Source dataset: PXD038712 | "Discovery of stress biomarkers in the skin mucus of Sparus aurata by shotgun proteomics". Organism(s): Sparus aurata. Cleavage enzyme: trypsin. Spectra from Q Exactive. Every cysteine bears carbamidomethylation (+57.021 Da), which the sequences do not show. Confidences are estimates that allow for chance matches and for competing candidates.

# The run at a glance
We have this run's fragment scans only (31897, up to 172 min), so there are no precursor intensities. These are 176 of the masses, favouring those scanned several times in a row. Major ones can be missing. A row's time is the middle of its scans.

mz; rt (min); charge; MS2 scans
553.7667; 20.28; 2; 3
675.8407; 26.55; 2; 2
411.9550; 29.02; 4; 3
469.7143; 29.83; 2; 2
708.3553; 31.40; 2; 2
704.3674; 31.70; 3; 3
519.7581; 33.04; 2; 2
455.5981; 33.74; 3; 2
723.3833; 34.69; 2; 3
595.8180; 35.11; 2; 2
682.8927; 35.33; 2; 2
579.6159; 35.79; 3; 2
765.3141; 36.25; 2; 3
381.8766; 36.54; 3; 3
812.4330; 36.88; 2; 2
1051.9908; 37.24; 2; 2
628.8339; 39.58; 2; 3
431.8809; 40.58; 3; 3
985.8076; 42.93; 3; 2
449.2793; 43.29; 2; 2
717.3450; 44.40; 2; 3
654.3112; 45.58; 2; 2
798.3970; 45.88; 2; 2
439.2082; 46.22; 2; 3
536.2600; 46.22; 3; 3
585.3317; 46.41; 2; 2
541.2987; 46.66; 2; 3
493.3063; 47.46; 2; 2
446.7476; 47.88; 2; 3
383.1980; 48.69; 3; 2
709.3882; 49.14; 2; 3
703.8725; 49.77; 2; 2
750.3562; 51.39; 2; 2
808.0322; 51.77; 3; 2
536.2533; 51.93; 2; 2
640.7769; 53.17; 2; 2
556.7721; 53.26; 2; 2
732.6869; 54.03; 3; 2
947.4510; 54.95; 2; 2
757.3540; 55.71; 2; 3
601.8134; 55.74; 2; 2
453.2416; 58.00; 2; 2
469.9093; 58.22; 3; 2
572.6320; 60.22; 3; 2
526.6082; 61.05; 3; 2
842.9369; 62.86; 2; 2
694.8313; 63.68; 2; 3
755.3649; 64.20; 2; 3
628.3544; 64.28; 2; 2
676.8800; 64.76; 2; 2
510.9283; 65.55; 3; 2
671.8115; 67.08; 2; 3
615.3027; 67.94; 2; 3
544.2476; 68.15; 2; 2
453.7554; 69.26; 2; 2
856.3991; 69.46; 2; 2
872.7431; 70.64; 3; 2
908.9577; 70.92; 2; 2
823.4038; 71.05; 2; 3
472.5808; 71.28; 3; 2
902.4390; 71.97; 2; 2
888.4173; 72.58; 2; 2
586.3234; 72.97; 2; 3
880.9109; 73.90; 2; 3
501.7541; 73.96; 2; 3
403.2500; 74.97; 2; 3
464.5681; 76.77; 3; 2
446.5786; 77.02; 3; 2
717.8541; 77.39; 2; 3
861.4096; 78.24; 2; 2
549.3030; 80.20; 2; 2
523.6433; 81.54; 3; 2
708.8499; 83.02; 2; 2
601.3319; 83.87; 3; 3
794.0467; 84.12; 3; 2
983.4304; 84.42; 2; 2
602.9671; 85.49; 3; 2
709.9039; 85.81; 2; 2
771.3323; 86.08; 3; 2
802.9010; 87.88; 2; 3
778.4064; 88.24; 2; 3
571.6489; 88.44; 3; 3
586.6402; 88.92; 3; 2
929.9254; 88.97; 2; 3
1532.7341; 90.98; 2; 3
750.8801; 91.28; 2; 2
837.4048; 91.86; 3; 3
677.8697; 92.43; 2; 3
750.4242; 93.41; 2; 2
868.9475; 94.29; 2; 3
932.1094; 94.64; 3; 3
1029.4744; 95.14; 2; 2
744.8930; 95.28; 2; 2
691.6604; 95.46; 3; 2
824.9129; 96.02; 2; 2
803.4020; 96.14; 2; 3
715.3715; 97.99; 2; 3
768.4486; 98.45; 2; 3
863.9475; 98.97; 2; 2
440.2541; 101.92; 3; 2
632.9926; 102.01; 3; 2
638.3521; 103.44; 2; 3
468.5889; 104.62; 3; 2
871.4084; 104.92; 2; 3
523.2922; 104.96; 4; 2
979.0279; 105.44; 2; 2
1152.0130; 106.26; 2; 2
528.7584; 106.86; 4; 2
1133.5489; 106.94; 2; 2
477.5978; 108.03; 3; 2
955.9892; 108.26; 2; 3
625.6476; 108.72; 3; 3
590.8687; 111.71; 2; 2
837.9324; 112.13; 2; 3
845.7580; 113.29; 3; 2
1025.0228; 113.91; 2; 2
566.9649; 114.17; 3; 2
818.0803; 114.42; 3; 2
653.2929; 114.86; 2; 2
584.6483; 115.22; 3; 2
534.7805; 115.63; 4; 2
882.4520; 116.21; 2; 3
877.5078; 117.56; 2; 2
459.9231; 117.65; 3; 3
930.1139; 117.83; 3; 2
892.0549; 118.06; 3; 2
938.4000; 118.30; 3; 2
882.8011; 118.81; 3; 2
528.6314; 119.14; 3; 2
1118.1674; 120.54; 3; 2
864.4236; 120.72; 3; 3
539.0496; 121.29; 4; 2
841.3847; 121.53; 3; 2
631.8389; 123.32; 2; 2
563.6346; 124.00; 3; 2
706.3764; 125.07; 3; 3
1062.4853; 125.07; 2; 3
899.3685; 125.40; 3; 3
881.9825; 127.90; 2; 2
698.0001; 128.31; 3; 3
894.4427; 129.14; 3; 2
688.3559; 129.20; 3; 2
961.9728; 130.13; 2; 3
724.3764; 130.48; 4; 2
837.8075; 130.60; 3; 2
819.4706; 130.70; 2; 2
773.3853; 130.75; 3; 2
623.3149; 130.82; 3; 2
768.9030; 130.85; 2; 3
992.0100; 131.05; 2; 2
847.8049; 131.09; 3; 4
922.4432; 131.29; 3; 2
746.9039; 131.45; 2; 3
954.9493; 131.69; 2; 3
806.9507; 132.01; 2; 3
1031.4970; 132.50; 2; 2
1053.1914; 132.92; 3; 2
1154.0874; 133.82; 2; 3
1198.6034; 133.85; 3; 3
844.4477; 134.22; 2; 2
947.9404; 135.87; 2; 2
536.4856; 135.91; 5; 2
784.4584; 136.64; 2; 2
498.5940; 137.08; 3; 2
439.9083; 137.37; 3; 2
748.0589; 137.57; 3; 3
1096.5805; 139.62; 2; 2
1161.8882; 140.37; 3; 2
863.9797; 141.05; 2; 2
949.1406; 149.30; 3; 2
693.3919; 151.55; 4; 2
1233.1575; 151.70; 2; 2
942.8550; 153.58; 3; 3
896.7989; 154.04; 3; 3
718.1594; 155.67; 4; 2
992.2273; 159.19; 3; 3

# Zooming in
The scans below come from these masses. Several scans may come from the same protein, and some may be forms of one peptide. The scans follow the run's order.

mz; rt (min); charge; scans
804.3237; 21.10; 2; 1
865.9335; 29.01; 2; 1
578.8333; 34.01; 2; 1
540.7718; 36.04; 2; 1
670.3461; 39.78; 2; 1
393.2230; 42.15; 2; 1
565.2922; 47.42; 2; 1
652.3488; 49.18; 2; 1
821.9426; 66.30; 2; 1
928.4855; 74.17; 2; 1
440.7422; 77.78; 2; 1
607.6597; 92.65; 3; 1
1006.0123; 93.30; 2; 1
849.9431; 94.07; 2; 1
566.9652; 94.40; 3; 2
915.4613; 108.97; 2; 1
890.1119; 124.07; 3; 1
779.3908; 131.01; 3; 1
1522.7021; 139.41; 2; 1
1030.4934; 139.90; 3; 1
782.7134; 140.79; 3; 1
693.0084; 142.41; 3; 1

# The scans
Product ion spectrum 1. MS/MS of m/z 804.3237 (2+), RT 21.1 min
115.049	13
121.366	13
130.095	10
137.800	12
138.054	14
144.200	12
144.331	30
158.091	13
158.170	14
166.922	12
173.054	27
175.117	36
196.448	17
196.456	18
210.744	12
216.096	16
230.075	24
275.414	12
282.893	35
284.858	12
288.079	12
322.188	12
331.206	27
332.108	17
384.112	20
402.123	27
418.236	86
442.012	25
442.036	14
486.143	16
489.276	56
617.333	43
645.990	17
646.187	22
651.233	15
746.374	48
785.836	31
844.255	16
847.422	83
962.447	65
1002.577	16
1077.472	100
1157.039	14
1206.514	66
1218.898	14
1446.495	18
Ion assignments: b2 115.049; y1-NH3 158.091; internal GD 173.054; y1 175.117; internal ASG 216.096; b3 230.075; internal DGD 288.079; y3 331.206; internal DDT 332.108; b5-H2O 384.112; b5 402.123; y4 418.236; y5 489.276; y6 617.333; b7 646.187; y7 746.374; b9-H2O 844.255; y8 847.422; y9 962.447; y10 1077.472; y11 1206.514
Proposed peptide: GGDGDEDDTEQASGVR (near certain)
Source protein: Probable ATP-dependent RNA helicase DDX47 (DDX47, A0A671UNF2)

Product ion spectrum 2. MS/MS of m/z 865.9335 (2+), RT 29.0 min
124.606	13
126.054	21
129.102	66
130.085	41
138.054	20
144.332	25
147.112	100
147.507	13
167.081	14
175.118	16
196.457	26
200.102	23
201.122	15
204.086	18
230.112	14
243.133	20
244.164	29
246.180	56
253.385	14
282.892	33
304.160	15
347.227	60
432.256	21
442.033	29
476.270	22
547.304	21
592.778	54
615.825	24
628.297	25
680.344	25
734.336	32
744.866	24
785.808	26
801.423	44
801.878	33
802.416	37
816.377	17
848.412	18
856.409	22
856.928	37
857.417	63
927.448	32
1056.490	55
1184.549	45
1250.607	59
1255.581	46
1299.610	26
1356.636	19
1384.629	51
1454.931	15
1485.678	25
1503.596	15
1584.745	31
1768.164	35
Ion assignments: y1-H2O 129.102; y1-NH3 130.085; y1 147.112; internal QA 200.102; internal TV 201.122; b2 243.133; y2 246.180; y3 347.227; y4 476.270; y5 547.304; b10²⁺ 592.778; y11²⁺ 615.825; b11²⁺ 628.297; y12²⁺ 680.344; b13-H2O²⁺ 734.336; y13²⁺ 744.866; b7 856.409; precursor-H2O²⁺ 856.928; precursor-NH3²⁺ 857.417; b8 927.448; b9 1056.490; b10 1184.549; b11 1255.581; a12 1356.636; b12 1384.629; b13 1485.678; b14 1584.745
Proposed peptide: LEEERQAAEQAETVK (near certain)
Source protein: Probable ATP-dependent RNA helicase DDX46 (DDX46, A0A671Y5G7)

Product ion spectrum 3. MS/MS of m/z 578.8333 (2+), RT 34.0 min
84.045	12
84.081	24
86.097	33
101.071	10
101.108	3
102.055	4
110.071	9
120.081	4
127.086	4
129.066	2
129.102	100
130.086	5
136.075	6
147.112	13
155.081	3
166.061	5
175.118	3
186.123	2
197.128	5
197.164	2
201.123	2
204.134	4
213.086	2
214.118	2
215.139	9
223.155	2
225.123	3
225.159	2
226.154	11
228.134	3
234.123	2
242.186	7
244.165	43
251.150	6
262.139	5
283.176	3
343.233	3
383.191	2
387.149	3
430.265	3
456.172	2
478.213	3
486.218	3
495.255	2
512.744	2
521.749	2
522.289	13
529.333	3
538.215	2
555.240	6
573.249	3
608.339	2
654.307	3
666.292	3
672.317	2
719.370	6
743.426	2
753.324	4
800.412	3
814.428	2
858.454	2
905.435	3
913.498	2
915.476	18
Ion assignments: immonium K-NH3 84.081; immonium L/I 86.097; immonium K 101.108; y1-H2O 129.102; y1-NH3 130.086; y1 147.112; b2-NH3 225.159; y2-H2O 226.154; b2 242.186; y2 244.165; y3 343.233; internal GDVD 387.149; y4 430.265; y10²⁺ 522.289; y5 529.333; y7 743.426; b8 814.428; y8 858.454; b9 913.498; y9 915.476
Proposed peptide: LKGDVDVSVPK (near certain)
Source protein: AHNAK nucleoprotein (AHNAK, A0A671VWS5)

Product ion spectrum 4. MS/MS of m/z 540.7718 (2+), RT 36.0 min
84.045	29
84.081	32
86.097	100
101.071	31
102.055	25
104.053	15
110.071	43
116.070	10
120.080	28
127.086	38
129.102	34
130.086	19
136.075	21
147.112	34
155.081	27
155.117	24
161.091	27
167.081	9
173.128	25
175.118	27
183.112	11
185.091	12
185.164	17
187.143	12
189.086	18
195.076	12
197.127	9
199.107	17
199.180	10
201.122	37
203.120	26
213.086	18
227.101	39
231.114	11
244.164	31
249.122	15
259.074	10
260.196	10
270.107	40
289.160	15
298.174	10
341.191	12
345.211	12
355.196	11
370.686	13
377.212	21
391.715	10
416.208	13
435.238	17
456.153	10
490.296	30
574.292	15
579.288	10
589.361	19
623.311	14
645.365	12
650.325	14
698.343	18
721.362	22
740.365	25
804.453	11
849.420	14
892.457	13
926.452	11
Ion assignments: immonium E-H2O 84.045; immonium K-NH3 84.081; immonium L/I 86.097; immonium E 102.055; immonium H 110.071; a2 127.086; y1-H2O 129.102; y1-NH3 130.086; y1 147.112; b2 155.081; b3 270.107; y3 341.191; y6 698.343; y8 926.452
Proposed peptide: GPDLDIEGHK (near certain)
Source protein: AHNAK nucleoprotein (AHNAK, A0A671VWS5)

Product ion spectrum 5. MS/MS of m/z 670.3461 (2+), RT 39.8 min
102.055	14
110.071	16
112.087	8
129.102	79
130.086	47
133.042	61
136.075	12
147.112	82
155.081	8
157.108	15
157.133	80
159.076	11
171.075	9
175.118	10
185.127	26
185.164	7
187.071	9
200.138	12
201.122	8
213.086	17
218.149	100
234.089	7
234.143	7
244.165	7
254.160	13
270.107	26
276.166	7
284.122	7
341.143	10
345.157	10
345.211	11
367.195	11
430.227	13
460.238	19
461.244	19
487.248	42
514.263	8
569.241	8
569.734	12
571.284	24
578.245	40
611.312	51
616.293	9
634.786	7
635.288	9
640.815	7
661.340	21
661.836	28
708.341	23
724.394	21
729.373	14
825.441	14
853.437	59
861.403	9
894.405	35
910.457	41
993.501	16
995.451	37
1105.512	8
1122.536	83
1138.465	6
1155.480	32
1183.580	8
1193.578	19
Ion assignments: immonium E 102.055; immonium R-NH3 112.087; y1-H2O 129.102; y1-NH3 130.086; y1 147.112; internal GP 155.081; internal EG-CO 159.076; internal EG 187.071; y2-H2O 200.138; y2-NH3 201.122; internal PD 213.086; y2 218.149; b2 254.160; internal GPD 270.107; internal EGP 284.122; internal GPDA 341.143; y4 430.227; y5 487.248; b5 611.312; y6 616.293; precursor-H2O²⁺ 661.340; precursor-NH3²⁺ 661.836; b6 724.394; y7 729.373; a7 825.441; b7 853.437; b8 910.457; b10-NH3 1105.512; b10 1122.536; y11 1183.580; b11 1193.578
Proposed peptide: RPEIDIEGPDAK (near certain)
Source protein: AHNAK nucleoprotein (AHNAK, A0A671VWS5)

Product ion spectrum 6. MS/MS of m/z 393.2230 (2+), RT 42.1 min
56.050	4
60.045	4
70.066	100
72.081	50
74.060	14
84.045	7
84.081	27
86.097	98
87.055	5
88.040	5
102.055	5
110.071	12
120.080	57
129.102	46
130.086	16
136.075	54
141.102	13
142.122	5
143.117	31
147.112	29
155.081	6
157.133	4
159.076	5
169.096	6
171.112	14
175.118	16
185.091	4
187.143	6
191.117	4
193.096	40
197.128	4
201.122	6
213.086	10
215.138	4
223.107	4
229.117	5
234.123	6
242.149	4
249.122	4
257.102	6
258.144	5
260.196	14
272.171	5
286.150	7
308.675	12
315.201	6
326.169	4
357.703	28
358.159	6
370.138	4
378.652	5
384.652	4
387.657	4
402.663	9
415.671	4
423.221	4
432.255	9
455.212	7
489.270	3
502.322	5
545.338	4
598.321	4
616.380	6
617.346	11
Ion assignments: immonium P 70.066; immonium E-H2O 84.045; immonium K-NH3 84.081; immonium L/I 86.097; immonium D 88.040; immonium E 102.055; y1-H2O 129.102; y1-NH3 130.086; a2 141.102; y1 147.112; b2 169.096; y2 260.196; internal PDL 326.169; y6²⁺ 357.703; internal DLE 358.159; internal PDLE 455.212; y4 502.322; y5 617.346
Proposed peptide: APDLELK (near certain)
Source protein: AHNAK nucleoprotein (AHNAK, A0A671VWS5)

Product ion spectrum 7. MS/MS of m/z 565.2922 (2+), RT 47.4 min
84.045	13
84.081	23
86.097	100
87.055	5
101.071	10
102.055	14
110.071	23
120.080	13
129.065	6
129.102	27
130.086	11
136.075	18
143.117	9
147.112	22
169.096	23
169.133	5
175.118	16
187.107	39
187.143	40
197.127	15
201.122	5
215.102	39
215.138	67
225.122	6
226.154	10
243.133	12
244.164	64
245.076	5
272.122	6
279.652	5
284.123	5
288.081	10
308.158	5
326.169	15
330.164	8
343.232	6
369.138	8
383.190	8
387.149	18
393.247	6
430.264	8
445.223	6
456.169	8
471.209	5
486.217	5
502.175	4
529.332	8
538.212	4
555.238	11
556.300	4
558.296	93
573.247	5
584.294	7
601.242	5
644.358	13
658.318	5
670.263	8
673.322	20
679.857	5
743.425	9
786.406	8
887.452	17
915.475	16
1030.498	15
Ion assignments: immonium K-NH3 84.081; y1-H2O 129.102; y1-NH3 130.086; y1 147.112; a2 187.107; b2 215.102; y2-H2O 226.154; y2 244.164; b3 272.122; internal DGD 288.081; y3 343.232; b4-H2O 369.138; b4 387.149; y4 430.264; b5 486.217; y5 529.332; a6 573.247; b6 601.242; y6 644.358; y7 743.425; y9 915.475; y10 1030.498
Proposed peptide: VDGDVDVSVPK (near certain)
Source protein: AHNAK nucleoprotein (AHNAK, A0A671VWS5)

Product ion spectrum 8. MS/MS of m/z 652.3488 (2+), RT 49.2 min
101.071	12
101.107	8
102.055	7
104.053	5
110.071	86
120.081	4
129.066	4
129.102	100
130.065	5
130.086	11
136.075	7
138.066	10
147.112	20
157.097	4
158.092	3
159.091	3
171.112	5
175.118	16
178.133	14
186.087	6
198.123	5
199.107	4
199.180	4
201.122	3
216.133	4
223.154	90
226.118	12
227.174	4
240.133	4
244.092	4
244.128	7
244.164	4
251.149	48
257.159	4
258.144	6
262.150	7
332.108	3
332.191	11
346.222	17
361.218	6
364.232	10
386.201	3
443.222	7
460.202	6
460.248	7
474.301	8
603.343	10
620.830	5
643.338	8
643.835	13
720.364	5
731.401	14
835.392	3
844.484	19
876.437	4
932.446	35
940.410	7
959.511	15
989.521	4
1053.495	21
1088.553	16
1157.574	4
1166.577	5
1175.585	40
Ion assignments: none
Proposed peptide: unassigned

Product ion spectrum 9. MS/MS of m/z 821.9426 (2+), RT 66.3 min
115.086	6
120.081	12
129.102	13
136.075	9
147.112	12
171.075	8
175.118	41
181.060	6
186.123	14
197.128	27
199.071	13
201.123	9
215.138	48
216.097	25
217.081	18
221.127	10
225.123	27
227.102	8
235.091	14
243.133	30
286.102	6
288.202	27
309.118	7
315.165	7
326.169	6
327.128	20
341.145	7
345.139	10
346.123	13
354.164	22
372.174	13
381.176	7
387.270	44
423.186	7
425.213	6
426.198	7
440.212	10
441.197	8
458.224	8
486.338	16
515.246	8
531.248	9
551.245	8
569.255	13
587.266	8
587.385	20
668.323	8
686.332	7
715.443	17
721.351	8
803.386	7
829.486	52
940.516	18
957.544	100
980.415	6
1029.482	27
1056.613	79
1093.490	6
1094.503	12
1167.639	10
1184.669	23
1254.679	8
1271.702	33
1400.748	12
Ion assignments: y1 175.118; internal ES-H2O 199.071; internal TV 201.123; a2 215.138; internal SQ 216.097; internal ES 217.081; b2-H2O 225.123; b2 243.133; y2 288.202; internal SQV 315.165; internal ESQ-H2O 327.128; internal ESQ 345.139; b3-H2O 354.164; b3 372.174; y3 387.270; b4-H2O 441.197; internal LESQ 458.224; y4 486.338; b5-H2O 569.255; b5 587.266; y5 587.385; b6-H2O 668.323; b6 686.332; y6 715.443; y7 829.486; y8-NH3 940.516; y8 957.544; y9 1056.613; y10-NH3 1167.639; y10 1184.669; y11-NH3 1254.679; y11 1271.702; y12 1400.748
Proposed peptide: ELESQVQNQTVVLR (near certain)
Source protein: Keratin, type II cytoskeletal 8 (LOC115577207, A0A671WU88) (or a close relative)

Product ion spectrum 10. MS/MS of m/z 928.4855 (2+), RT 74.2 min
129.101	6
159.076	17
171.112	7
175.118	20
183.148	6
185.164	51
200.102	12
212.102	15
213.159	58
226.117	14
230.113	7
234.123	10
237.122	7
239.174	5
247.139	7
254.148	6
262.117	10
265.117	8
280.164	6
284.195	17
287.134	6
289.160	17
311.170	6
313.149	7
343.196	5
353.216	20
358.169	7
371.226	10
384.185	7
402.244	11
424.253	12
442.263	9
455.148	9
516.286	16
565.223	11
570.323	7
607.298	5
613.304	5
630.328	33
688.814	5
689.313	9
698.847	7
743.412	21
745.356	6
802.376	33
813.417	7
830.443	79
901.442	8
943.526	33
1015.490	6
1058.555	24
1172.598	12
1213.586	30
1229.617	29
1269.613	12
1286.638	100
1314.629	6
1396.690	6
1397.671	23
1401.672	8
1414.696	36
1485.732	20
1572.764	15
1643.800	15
Ion assignments: internal AS 159.076; internal VA 171.112; y1 175.118; a2 185.164; internal AQ 200.102; internal ASA-H2O 212.102; b2 213.159; internal ASA 230.113; b3 284.195; internal SAQ 287.134; y2 289.160; b4-H2O 353.216; internal ASAQ 358.169; b4 371.226; y3 402.244; b5-H2O 424.253; b5 442.263; y4 516.286; b6 570.323; y5-NH3 613.304; y5 630.328; y13-H2O²⁺ 698.847; y6 743.412; y7-NH3 813.417; y7 830.443; y8 943.526; y9 1058.555; y10 1172.598; y11 1229.617; y12-NH3 1269.613; y12 1286.638; y13-H2O 1396.690; y13-NH3 1397.671; y13 1414.696; y14 1485.732; y15 1572.764; y16 1643.800
Proposed peptide: LVASAQGGNDISLNNLNR (near certain)
Source protein: Epidermal growth factor receptor substrate 15-like 1 (LOC115572394, A0A671YVW7)

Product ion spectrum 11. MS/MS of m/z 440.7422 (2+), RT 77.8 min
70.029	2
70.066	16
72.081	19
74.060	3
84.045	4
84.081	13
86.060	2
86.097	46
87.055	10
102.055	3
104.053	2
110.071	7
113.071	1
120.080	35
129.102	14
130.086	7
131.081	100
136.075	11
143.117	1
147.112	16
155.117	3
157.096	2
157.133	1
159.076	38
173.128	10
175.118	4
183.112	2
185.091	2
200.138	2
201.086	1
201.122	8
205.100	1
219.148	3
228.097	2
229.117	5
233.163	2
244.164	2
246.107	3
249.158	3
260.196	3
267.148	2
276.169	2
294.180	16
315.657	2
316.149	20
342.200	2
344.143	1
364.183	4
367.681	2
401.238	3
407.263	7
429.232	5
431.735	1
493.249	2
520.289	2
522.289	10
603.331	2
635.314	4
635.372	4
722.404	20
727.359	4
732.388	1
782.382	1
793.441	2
Ion assignments: immonium K-NH3 84.081; immonium L/I 86.097; immonium F 120.080; y1-H2O 129.102; y1-NH3 130.086; a2 131.081; y1 147.112; b2 159.076; internal SL-CO 173.128; internal SL-H2O 183.112; internal SL 201.122; b3-H2O 228.097; internal LD 229.117; b3 246.107; y2-H2O 276.169; y2 294.180; internal SLD 316.149; internal LDL 342.200; y3 407.263; internal SLDL 429.232; precursor-H2O²⁺ 431.735; y4 522.289; y5 635.372; y6 722.404; y7 793.441
Proposed peptide: SASLDLFK (near certain)
Source protein: AHNAK nucleoprotein (AHNAK, A0A671VWS5)

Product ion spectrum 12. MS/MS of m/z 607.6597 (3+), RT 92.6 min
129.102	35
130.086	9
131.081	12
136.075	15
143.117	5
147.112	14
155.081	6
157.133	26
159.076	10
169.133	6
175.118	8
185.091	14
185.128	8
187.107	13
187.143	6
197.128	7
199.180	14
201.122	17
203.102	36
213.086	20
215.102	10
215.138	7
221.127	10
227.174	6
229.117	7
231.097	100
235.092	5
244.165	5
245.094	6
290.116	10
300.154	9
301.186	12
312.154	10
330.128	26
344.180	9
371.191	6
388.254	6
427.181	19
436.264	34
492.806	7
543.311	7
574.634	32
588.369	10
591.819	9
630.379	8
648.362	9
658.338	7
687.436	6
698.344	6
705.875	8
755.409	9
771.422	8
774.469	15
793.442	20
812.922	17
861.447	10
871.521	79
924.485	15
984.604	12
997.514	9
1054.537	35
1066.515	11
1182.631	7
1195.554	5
Ion assignments: y1-H2O 129.102; y1-NH3 130.086; y1 147.112; a2 169.133; b2 197.128; y2 244.165; internal IEG 300.154; y3 301.186; b3 312.154; internal DVD 330.128; internal PDVD 427.181; y5 543.311; y16³⁺ 574.634; y11²⁺ 591.819; y12²⁺ 648.362; y6 658.338; y13²⁺ 705.875; y14²⁺ 755.409; y7 771.422; y15²⁺ 812.922; y16²⁺ 861.447; y9 997.514; y10 1054.537; y11 1182.631
Proposed peptide: VPDVDIKGPEIDIEGPK (near certain)
Source protein: AHNAK nucleoprotein (AHNAK, A0A671VWS5)
Looks chimeric with: TELPSVSLLQK, 2+, precursor 607.85. Ions: b2 231.097; b3 344.180; y3 388.254; y5 588.369; y6 687.436; y7 774.469; y8 871.521; y9 984.604

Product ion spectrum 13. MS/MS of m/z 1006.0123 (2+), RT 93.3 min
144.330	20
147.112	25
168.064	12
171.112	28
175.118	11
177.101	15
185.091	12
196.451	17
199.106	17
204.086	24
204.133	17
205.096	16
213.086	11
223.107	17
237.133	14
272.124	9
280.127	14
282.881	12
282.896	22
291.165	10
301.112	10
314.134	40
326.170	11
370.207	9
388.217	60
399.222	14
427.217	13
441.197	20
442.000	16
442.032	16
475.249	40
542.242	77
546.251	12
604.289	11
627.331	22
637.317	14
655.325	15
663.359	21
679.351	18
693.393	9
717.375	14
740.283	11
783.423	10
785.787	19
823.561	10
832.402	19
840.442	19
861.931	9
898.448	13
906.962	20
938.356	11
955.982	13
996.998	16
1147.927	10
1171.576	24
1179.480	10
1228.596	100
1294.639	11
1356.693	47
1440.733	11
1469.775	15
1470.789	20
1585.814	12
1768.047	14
Ion assignments: y1 147.112; a2 171.112; internal SP 185.091; b2 199.106; y2 204.133; internal PD 213.086; internal SPS 272.124; y3 291.165; b3 314.134; internal PDI 326.170; y4-H2O 370.207; y4 388.217; a4 399.222; b4 427.217; internal PDID 441.197; y5 475.249; b5 542.242; y6 604.289; a6 627.331; b6-H2O 637.317; b6 655.325; y7 717.375; b7 783.423; y8 832.402; b8 840.442; y17-NH3²⁺ 898.448; y17²⁺ 906.962; precursor-H2O²⁺ 996.998; y11 1171.576; y12 1228.596; b12 1294.639; y13 1356.693; y14 1469.775; y14 M+1 1470.789
Proposed peptide: TPDIDIKGPEIDIESPSGK (toss-up); alternatively TPDLDIKGPEIDIESPSGK (toss-up)
Mass alone cannot separate the I and L versions.
Source protein: AHNAK nucleoprotein (AHNAK, A0A671VWS5)

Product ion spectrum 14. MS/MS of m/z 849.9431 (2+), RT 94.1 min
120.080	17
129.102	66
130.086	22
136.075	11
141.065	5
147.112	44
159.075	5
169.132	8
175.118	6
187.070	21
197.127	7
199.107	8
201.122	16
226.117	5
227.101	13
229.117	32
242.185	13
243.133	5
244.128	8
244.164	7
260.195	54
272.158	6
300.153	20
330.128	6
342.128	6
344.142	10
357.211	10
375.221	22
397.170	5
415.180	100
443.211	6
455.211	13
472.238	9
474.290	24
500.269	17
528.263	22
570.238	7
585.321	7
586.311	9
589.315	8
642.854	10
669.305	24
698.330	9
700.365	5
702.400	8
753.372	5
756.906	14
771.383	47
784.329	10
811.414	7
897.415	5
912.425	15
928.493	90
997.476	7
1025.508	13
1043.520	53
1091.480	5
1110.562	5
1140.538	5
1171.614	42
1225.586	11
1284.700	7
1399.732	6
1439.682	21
Ion assignments: y1-H2O 129.102; y1-NH3 130.086; y1 147.112; a2 159.075; b2 187.070; internal PE-CO 199.107; internal DI-CO 201.122; internal PE 227.101; internal DI 229.117; y2-H2O 242.185; internal EL 243.133; internal KD 244.128; y2 260.195; a3 272.158; b3 300.153; internal DVD 330.128; internal DPE 342.128; internal DID 344.142; y3-H2O 357.211; y3 375.221; b4-H2O 397.170; b4 415.180; internal LDVD 443.211; internal DPEL 455.211; internal DIKD 472.238; y4 474.290; a5 500.269; b5 528.263; y10²⁺ 586.311; y5 589.315; y11²⁺ 642.854; internal PELDVD 669.305; y12²⁺ 700.365; y6 702.400; b7-H2O 753.372; y13²⁺ 756.906; b7 771.383; y8 928.493; b9 997.476; y9-H2O 1025.508; y9 1043.520; b10 1110.562; y10 1171.614; b11 1225.586; y11 1284.700; y12 1399.732; b13 1439.682
Proposed peptide: ADIDIKDPELDVDIK (near certain)
Source protein: AHNAK nucleoprotein (AHNAK, A0A671VWS5)

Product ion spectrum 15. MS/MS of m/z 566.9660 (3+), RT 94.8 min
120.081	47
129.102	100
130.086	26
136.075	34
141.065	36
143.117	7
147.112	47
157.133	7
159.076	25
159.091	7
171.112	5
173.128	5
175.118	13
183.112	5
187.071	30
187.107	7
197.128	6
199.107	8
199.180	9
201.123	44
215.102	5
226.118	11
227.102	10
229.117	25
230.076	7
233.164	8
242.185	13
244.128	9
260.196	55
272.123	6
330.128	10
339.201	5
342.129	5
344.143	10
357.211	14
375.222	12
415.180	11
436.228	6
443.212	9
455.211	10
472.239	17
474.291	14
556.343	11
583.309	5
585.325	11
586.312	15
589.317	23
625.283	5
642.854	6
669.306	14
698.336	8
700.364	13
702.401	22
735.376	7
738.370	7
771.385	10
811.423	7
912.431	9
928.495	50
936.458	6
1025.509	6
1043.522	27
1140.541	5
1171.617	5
The same neutral mass as scan 14, in a different charge state. Recurring here: that scan's y5, y6, y8, y9, y10, y10²⁺, y11²⁺ and y12²⁺.
Ion assignments: y1-H2O 129.102; y1-NH3 130.086; y1 147.112; a2 159.076; b2 187.071; internal DV-CO 187.107; internal PE-CO 199.107; internal DI-CO 201.123; internal DV 215.102; internal PE 227.102; internal DI 229.117; y2-H2O 242.185; internal KD 244.128; y2 260.196; internal DVD 330.128; internal DPE 342.129; internal DID 344.143; y3-H2O 357.211; y3 375.222; b4 415.180; internal LDVD 443.212; internal DPEL 455.211; internal DIKD 472.239; y4 474.291; y10²⁺ 586.312; y5 589.317; y11²⁺ 642.854; internal PELDVD 669.306; y12²⁺ 700.364; y6 702.401; b7 771.385; y8 928.495; y9-H2O 1025.509; y9 1043.522; y10 1171.617
Proposed peptide: ADIDIKDPELDVDIK (near certain)
Source protein: AHNAK nucleoprotein (AHNAK, A0A671VWS5)

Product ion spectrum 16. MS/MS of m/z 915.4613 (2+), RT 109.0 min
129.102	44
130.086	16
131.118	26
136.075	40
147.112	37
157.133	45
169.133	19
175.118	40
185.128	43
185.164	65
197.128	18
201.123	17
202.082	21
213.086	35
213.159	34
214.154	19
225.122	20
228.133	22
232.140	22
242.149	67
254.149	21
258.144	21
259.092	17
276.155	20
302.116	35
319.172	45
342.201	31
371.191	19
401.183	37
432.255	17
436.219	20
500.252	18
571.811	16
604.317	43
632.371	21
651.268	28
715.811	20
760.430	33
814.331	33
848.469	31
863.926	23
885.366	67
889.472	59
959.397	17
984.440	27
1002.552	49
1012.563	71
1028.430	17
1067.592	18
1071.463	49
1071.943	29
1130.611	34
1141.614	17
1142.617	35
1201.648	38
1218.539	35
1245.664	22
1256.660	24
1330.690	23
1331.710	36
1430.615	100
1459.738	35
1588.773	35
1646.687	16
Ion assignments: y1 175.118; a2 214.154; b2-NH3 225.122; y2 232.140; b2 242.149; internal LSG 258.144; y3 319.172; b3 371.191; y4 432.255; y6 632.371; y7 760.430; y8 889.472; y9 1002.552; y10 1130.611; y11 1201.648; y12 1330.690; y13 1459.738; y14 1588.773
Proposed peptide: LQEEEAQLEQSLLSGR (near certain)
Source protein: Epidermal growth factor receptor substrate 15-like 1 (LOC115572394, A0A671YVW7)

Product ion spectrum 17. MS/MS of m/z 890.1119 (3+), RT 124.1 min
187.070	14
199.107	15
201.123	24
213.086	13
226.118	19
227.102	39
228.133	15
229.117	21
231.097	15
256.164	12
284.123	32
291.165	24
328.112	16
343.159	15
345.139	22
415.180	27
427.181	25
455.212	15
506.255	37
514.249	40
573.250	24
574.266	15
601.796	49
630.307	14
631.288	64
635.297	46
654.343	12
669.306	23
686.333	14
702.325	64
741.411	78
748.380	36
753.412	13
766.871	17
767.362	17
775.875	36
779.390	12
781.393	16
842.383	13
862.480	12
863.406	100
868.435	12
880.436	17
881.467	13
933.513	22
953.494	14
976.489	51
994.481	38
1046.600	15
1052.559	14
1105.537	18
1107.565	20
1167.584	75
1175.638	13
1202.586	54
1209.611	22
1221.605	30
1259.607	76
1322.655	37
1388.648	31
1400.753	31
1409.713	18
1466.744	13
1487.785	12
Ion assignments: b2 187.070; internal PE-CO 199.107; internal DI-CO 201.123; internal PD 213.086; internal PE 227.102; internal DI 229.117; internal EGP 284.123; y3 291.165; internal ESQ 345.139; b4 415.180; internal PDVD 427.181; internal PEID 455.212; y5 506.255; b5 514.249; y11²⁺ 601.796; y12²⁺ 630.307; y6 635.297; internal PDVDIE 669.306; b7 741.411; y7 748.380; y8 863.406; b9 953.494; y9 976.489; b10 1052.559; y10 1105.537; b11 1167.584; y11 1202.586; y12 1259.607; y13 1388.648; b13 1409.713; b14 1466.744
Proposed peptide: ADIDVKVPDVDIEGPEIDIESQSGK (near certain)
Source protein: AHNAK nucleoprotein (AHNAK, A0A671VWS5)

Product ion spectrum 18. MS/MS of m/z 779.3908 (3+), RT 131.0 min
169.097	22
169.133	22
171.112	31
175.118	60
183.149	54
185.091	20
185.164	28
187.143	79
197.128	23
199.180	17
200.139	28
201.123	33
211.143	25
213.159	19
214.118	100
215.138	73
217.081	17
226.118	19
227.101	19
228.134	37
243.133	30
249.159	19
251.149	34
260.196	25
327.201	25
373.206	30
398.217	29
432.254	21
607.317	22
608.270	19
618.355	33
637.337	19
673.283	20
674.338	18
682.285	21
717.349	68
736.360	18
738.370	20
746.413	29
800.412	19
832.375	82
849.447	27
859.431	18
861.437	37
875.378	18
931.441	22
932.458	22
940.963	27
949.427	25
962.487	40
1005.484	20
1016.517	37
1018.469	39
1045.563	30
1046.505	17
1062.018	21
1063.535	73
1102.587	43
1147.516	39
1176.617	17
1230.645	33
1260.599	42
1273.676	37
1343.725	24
Ion assignments: y1 175.118; b2 214.118; b3 327.201; y6 717.349; y13²⁺ 738.370; y7 832.375; y15²⁺ 859.431; b7 861.437; y8 931.441; y16²⁺ 940.963; y17²⁺ 1005.484; y9 1018.469; y18²⁺ 1062.018; y10 1147.516; y11 1260.599
Proposed peptide: VNLEYLESKLESVDGEEVQR (near certain)
Source protein: Armadillo like helical domain containing 3 (ARMH3, A0A671TNX2)

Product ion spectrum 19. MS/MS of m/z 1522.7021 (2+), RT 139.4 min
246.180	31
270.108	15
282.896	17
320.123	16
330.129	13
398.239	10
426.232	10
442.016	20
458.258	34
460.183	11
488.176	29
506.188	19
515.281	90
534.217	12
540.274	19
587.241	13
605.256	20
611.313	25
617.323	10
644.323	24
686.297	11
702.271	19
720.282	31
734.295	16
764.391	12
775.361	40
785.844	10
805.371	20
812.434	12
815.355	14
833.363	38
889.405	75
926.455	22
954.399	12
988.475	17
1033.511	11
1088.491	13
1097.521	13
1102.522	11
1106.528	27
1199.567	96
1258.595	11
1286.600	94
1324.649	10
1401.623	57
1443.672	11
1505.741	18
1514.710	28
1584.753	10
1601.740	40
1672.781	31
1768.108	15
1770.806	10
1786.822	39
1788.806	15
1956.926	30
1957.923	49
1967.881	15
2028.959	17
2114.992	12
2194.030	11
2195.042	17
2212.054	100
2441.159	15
Ion assignments: y2 246.180; internal GPD 270.108; internal GFD 320.123; internal DVD 330.129; internal PSAGL 426.232; y4 458.258; b5-H2O 488.176; b5 506.188; y5 515.281; internal PSAGLN 540.274; b6-H2O 587.241; b6 605.256; y6 644.323; b7-H2O 702.271; b7 720.282; y7 775.361; a8 805.371; b8-H2O 815.355; b8 833.363; y8 889.405; y9 988.475; b11 1088.491; y22-H2O²⁺ 1097.521; y10 1102.522; y22²⁺ 1106.528; y11 1199.567; b13 1258.595; y12 1286.600; y13 1401.623; b15 1443.672; y14 1514.710; y15 1601.740; y16 1672.781; y17 1786.822; y19 1956.926; y19 M+1 1957.923; y21 2114.992; y22-H2O 2194.030; y22-NH3 2195.042; y22 2212.054
Proposed peptide: GEGFDVDLPSAGLNASIDSPNVNMEGPDVK (very likely)
Source protein: AHNAK nucleoprotein (AHNAK, A0A671VWS5)

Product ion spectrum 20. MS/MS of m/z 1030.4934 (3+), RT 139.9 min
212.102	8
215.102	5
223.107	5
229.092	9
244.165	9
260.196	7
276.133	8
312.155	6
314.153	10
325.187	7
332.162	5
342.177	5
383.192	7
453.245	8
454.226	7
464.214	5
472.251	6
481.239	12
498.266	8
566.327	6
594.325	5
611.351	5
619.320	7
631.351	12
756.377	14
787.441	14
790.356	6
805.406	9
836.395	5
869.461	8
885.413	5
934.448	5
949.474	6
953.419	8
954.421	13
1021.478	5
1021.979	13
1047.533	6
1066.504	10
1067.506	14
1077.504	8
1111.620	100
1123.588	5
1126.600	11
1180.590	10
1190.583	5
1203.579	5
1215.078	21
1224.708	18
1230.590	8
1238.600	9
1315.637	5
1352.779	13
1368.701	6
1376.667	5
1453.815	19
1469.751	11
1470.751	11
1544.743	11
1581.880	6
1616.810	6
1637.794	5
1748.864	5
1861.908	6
Ion assignments: y2 260.196; y7 805.406; y8 934.448; y9 1047.533; y14 1544.743
Proposed peptide: GDVDASLPTIEGDM(+15.99)KGPEVDIEGPEFDIK (toss-up)
Source protein: AHNAK nucleoprotein (AHNAK, A0A671VWS5), if the peptide is right

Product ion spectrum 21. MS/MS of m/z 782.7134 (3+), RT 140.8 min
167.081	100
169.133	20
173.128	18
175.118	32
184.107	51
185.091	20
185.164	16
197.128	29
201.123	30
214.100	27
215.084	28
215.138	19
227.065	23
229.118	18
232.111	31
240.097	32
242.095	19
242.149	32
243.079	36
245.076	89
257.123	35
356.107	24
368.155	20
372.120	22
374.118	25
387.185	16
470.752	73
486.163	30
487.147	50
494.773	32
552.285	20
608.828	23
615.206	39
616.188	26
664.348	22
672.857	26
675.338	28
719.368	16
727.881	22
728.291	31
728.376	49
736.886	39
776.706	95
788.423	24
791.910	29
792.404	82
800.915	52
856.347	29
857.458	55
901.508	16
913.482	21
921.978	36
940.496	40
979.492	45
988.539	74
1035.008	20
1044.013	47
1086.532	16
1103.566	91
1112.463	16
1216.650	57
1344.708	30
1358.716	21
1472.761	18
Ion assignments: internal SL-CO 173.128; internal SL 201.123; internal ED-H2O 227.065; internal ID 229.118; a2 232.111; b2-H2O 242.095; internal LQ 242.149; b2-NH3 243.079; internal ED 245.076; internal QQ 257.123; internal EDE-H2O 356.107; b3-NH3 372.120; internal EDE 374.118; y3-NH3 387.185; b4-H2O 486.163; b4-NH3 487.147; y8²⁺ 494.773; y9²⁺ 552.285; y10²⁺ 608.828; b5-H2O 615.206; b5-NH3 616.188; y11-NH3²⁺ 664.348; y11²⁺ 672.857; y5 675.338; y12-H2O²⁺ 727.881; b6-H2O 728.291; y12-NH3²⁺ 728.376; y12²⁺ 736.886; precursor-H2O³⁺ 776.706; y6 788.423; y13-H2O²⁺ 791.910; y13-NH3²⁺ 792.404; y13²⁺ 800.915; b7-H2O 856.347; y14²⁺ 857.458; y7 901.508; y15²⁺ 921.978; y16²⁺ 979.492; y8 988.539; y17-H2O²⁺ 1035.008; y17²⁺ 1044.013; y9-NH3 1086.532; y9 1103.566; b9-H2O 1112.463; y10 1216.650; y11 1344.708; y12 1472.761
Proposed peptide: QMEDELQQQIDSLLRDQEK (near certain)
Source protein: Keratin, type II cytoskeletal 8 (LOC115577207, A0A671WU88) (or a close relative)

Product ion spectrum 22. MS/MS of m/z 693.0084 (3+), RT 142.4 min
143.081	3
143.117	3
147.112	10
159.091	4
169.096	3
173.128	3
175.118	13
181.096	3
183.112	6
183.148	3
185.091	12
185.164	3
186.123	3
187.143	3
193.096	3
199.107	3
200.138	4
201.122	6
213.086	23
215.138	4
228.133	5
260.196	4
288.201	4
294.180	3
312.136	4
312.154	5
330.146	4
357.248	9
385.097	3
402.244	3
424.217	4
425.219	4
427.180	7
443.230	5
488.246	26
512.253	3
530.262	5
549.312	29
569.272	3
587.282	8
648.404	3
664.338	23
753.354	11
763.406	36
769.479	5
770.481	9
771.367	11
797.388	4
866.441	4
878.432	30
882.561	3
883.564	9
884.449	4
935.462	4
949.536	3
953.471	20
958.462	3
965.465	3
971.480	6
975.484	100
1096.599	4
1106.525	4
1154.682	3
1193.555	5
Ion assignments: internal IS-CO 173.128; y1 175.118; internal PT-H2O 181.096; internal IS-H2O 183.112; internal PS 185.091; internal TI-CO 187.143; internal PT 199.107; internal NL-CO 200.138; internal IS 201.122; internal PD 213.086; internal TI 215.138; internal NL 228.133; y2 288.201; b3-H2O 312.136; internal PDV 312.154; b3 330.146; y3 402.244; b4-H2O 425.219; internal PDVD 427.180; b4 443.230; y8²⁺ 488.246; b5-H2O 512.253; b5 530.262; y4 549.312; b6-H2O 569.272; b6 587.282; y5 664.338; b8-H2O 753.354; y6 763.406; b8 771.367; b9-H2O 866.441; y7 878.432; b9 884.449; b10-H2O 953.471; y8-NH3 958.462; b10 971.480; y8 975.484; y9 1106.525; y10 1193.555
Proposed peptide: MPTISGPSLSMPDVDFNLR (near certain)
Source protein: AHNAK nucleoprotein (AHNAK, A0A671VWS5)

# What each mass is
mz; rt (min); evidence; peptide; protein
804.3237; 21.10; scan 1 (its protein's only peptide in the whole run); GGDGDEDDTEQASGVR; DDX47 (rests on one peptide)
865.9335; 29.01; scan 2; LEEERQAAEQAETVK; DDX46
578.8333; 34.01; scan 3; LKGDVDVSVPK; AHNAK
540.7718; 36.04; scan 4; GPDLDIEGHK; AHNAK
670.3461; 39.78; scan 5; RPEIDIEGPDAK; AHNAK
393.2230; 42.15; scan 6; APDLELK; AHNAK
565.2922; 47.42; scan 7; VDGDVDVSVPK; AHNAK
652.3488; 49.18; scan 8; unknown; -
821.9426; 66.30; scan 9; ELESQVQNQTVVLR; Keratin, type II cytoskeletal 8 (A0A671WU88) (or a close relative)
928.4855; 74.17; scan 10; LVASAQGGNDISLNNLNR; Epidermal growth factor receptor substrate 15-like 1 (A0A671YVW7)
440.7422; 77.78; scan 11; SASLDLFK; AHNAK
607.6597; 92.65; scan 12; VPDVDIKGPEIDIEGPK; AHNAK
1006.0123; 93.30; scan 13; TPDIDIKGPEIDIESPSGK (I or L uncertain); AHNAK
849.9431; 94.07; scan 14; ADIDIKDPELDVDIK; AHNAK
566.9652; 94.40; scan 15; ADIDIKDPELDVDIK; AHNAK
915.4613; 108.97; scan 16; LQEEEAQLEQSLLSGR; Epidermal growth factor receptor substrate 15-like 1 (A0A671YVW7)
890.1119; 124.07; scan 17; ADIDVKVPDVDIEGPEIDIESQSGK; AHNAK
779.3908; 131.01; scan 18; VNLEYLESKLESVDGEEVQR; ARMH3
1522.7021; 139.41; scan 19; GEGFDVDLPSAGLNASIDSPNVNMEGPDVK; AHNAK
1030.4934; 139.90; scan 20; GDVDASLPTIEGDM(+15.99)KGPEVDIEGPEFDIK (uncertain); AHNAK, if the peptide is right
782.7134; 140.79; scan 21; QMEDELQQQIDSLLRDQEK; Keratin, type II cytoskeletal 8 (A0A671WU88) (or a close relative)
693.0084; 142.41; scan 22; MPTISGPSLSMPDVDFNLR; AHNAK

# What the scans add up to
- Scans 3, 4, 5, 6, 7, 11, 12, 13, 14, 15, 17, 19 and 22: 12 peptides of AHNAK nucleoprotein (AHNAK, A0A671VWS5). These scans cover residues 3013-3031, 3061-3071, 3370-3386, 4954-4978, 5224-5242, 5320-5338, 5382-5391, 5715-5725, 5953-5967, 6235-6264 and 6459-6466 of its 6582 residues. Scan 20 may belong here too.
- Scans 9 and 21: 2 peptides of Keratin, type II cytoskeletal 8 (LOC115577207, A0A671WU88). These scans cover residues 88-106 and 180-193 of its 434 residues.
- Scans 10 and 16: 2 peptides of Epidermal growth factor receptor substrate 15-like 1 (LOC115572394, A0A671YVW7). These scans cover residues 77-94 and 542-557 of its 838 residues.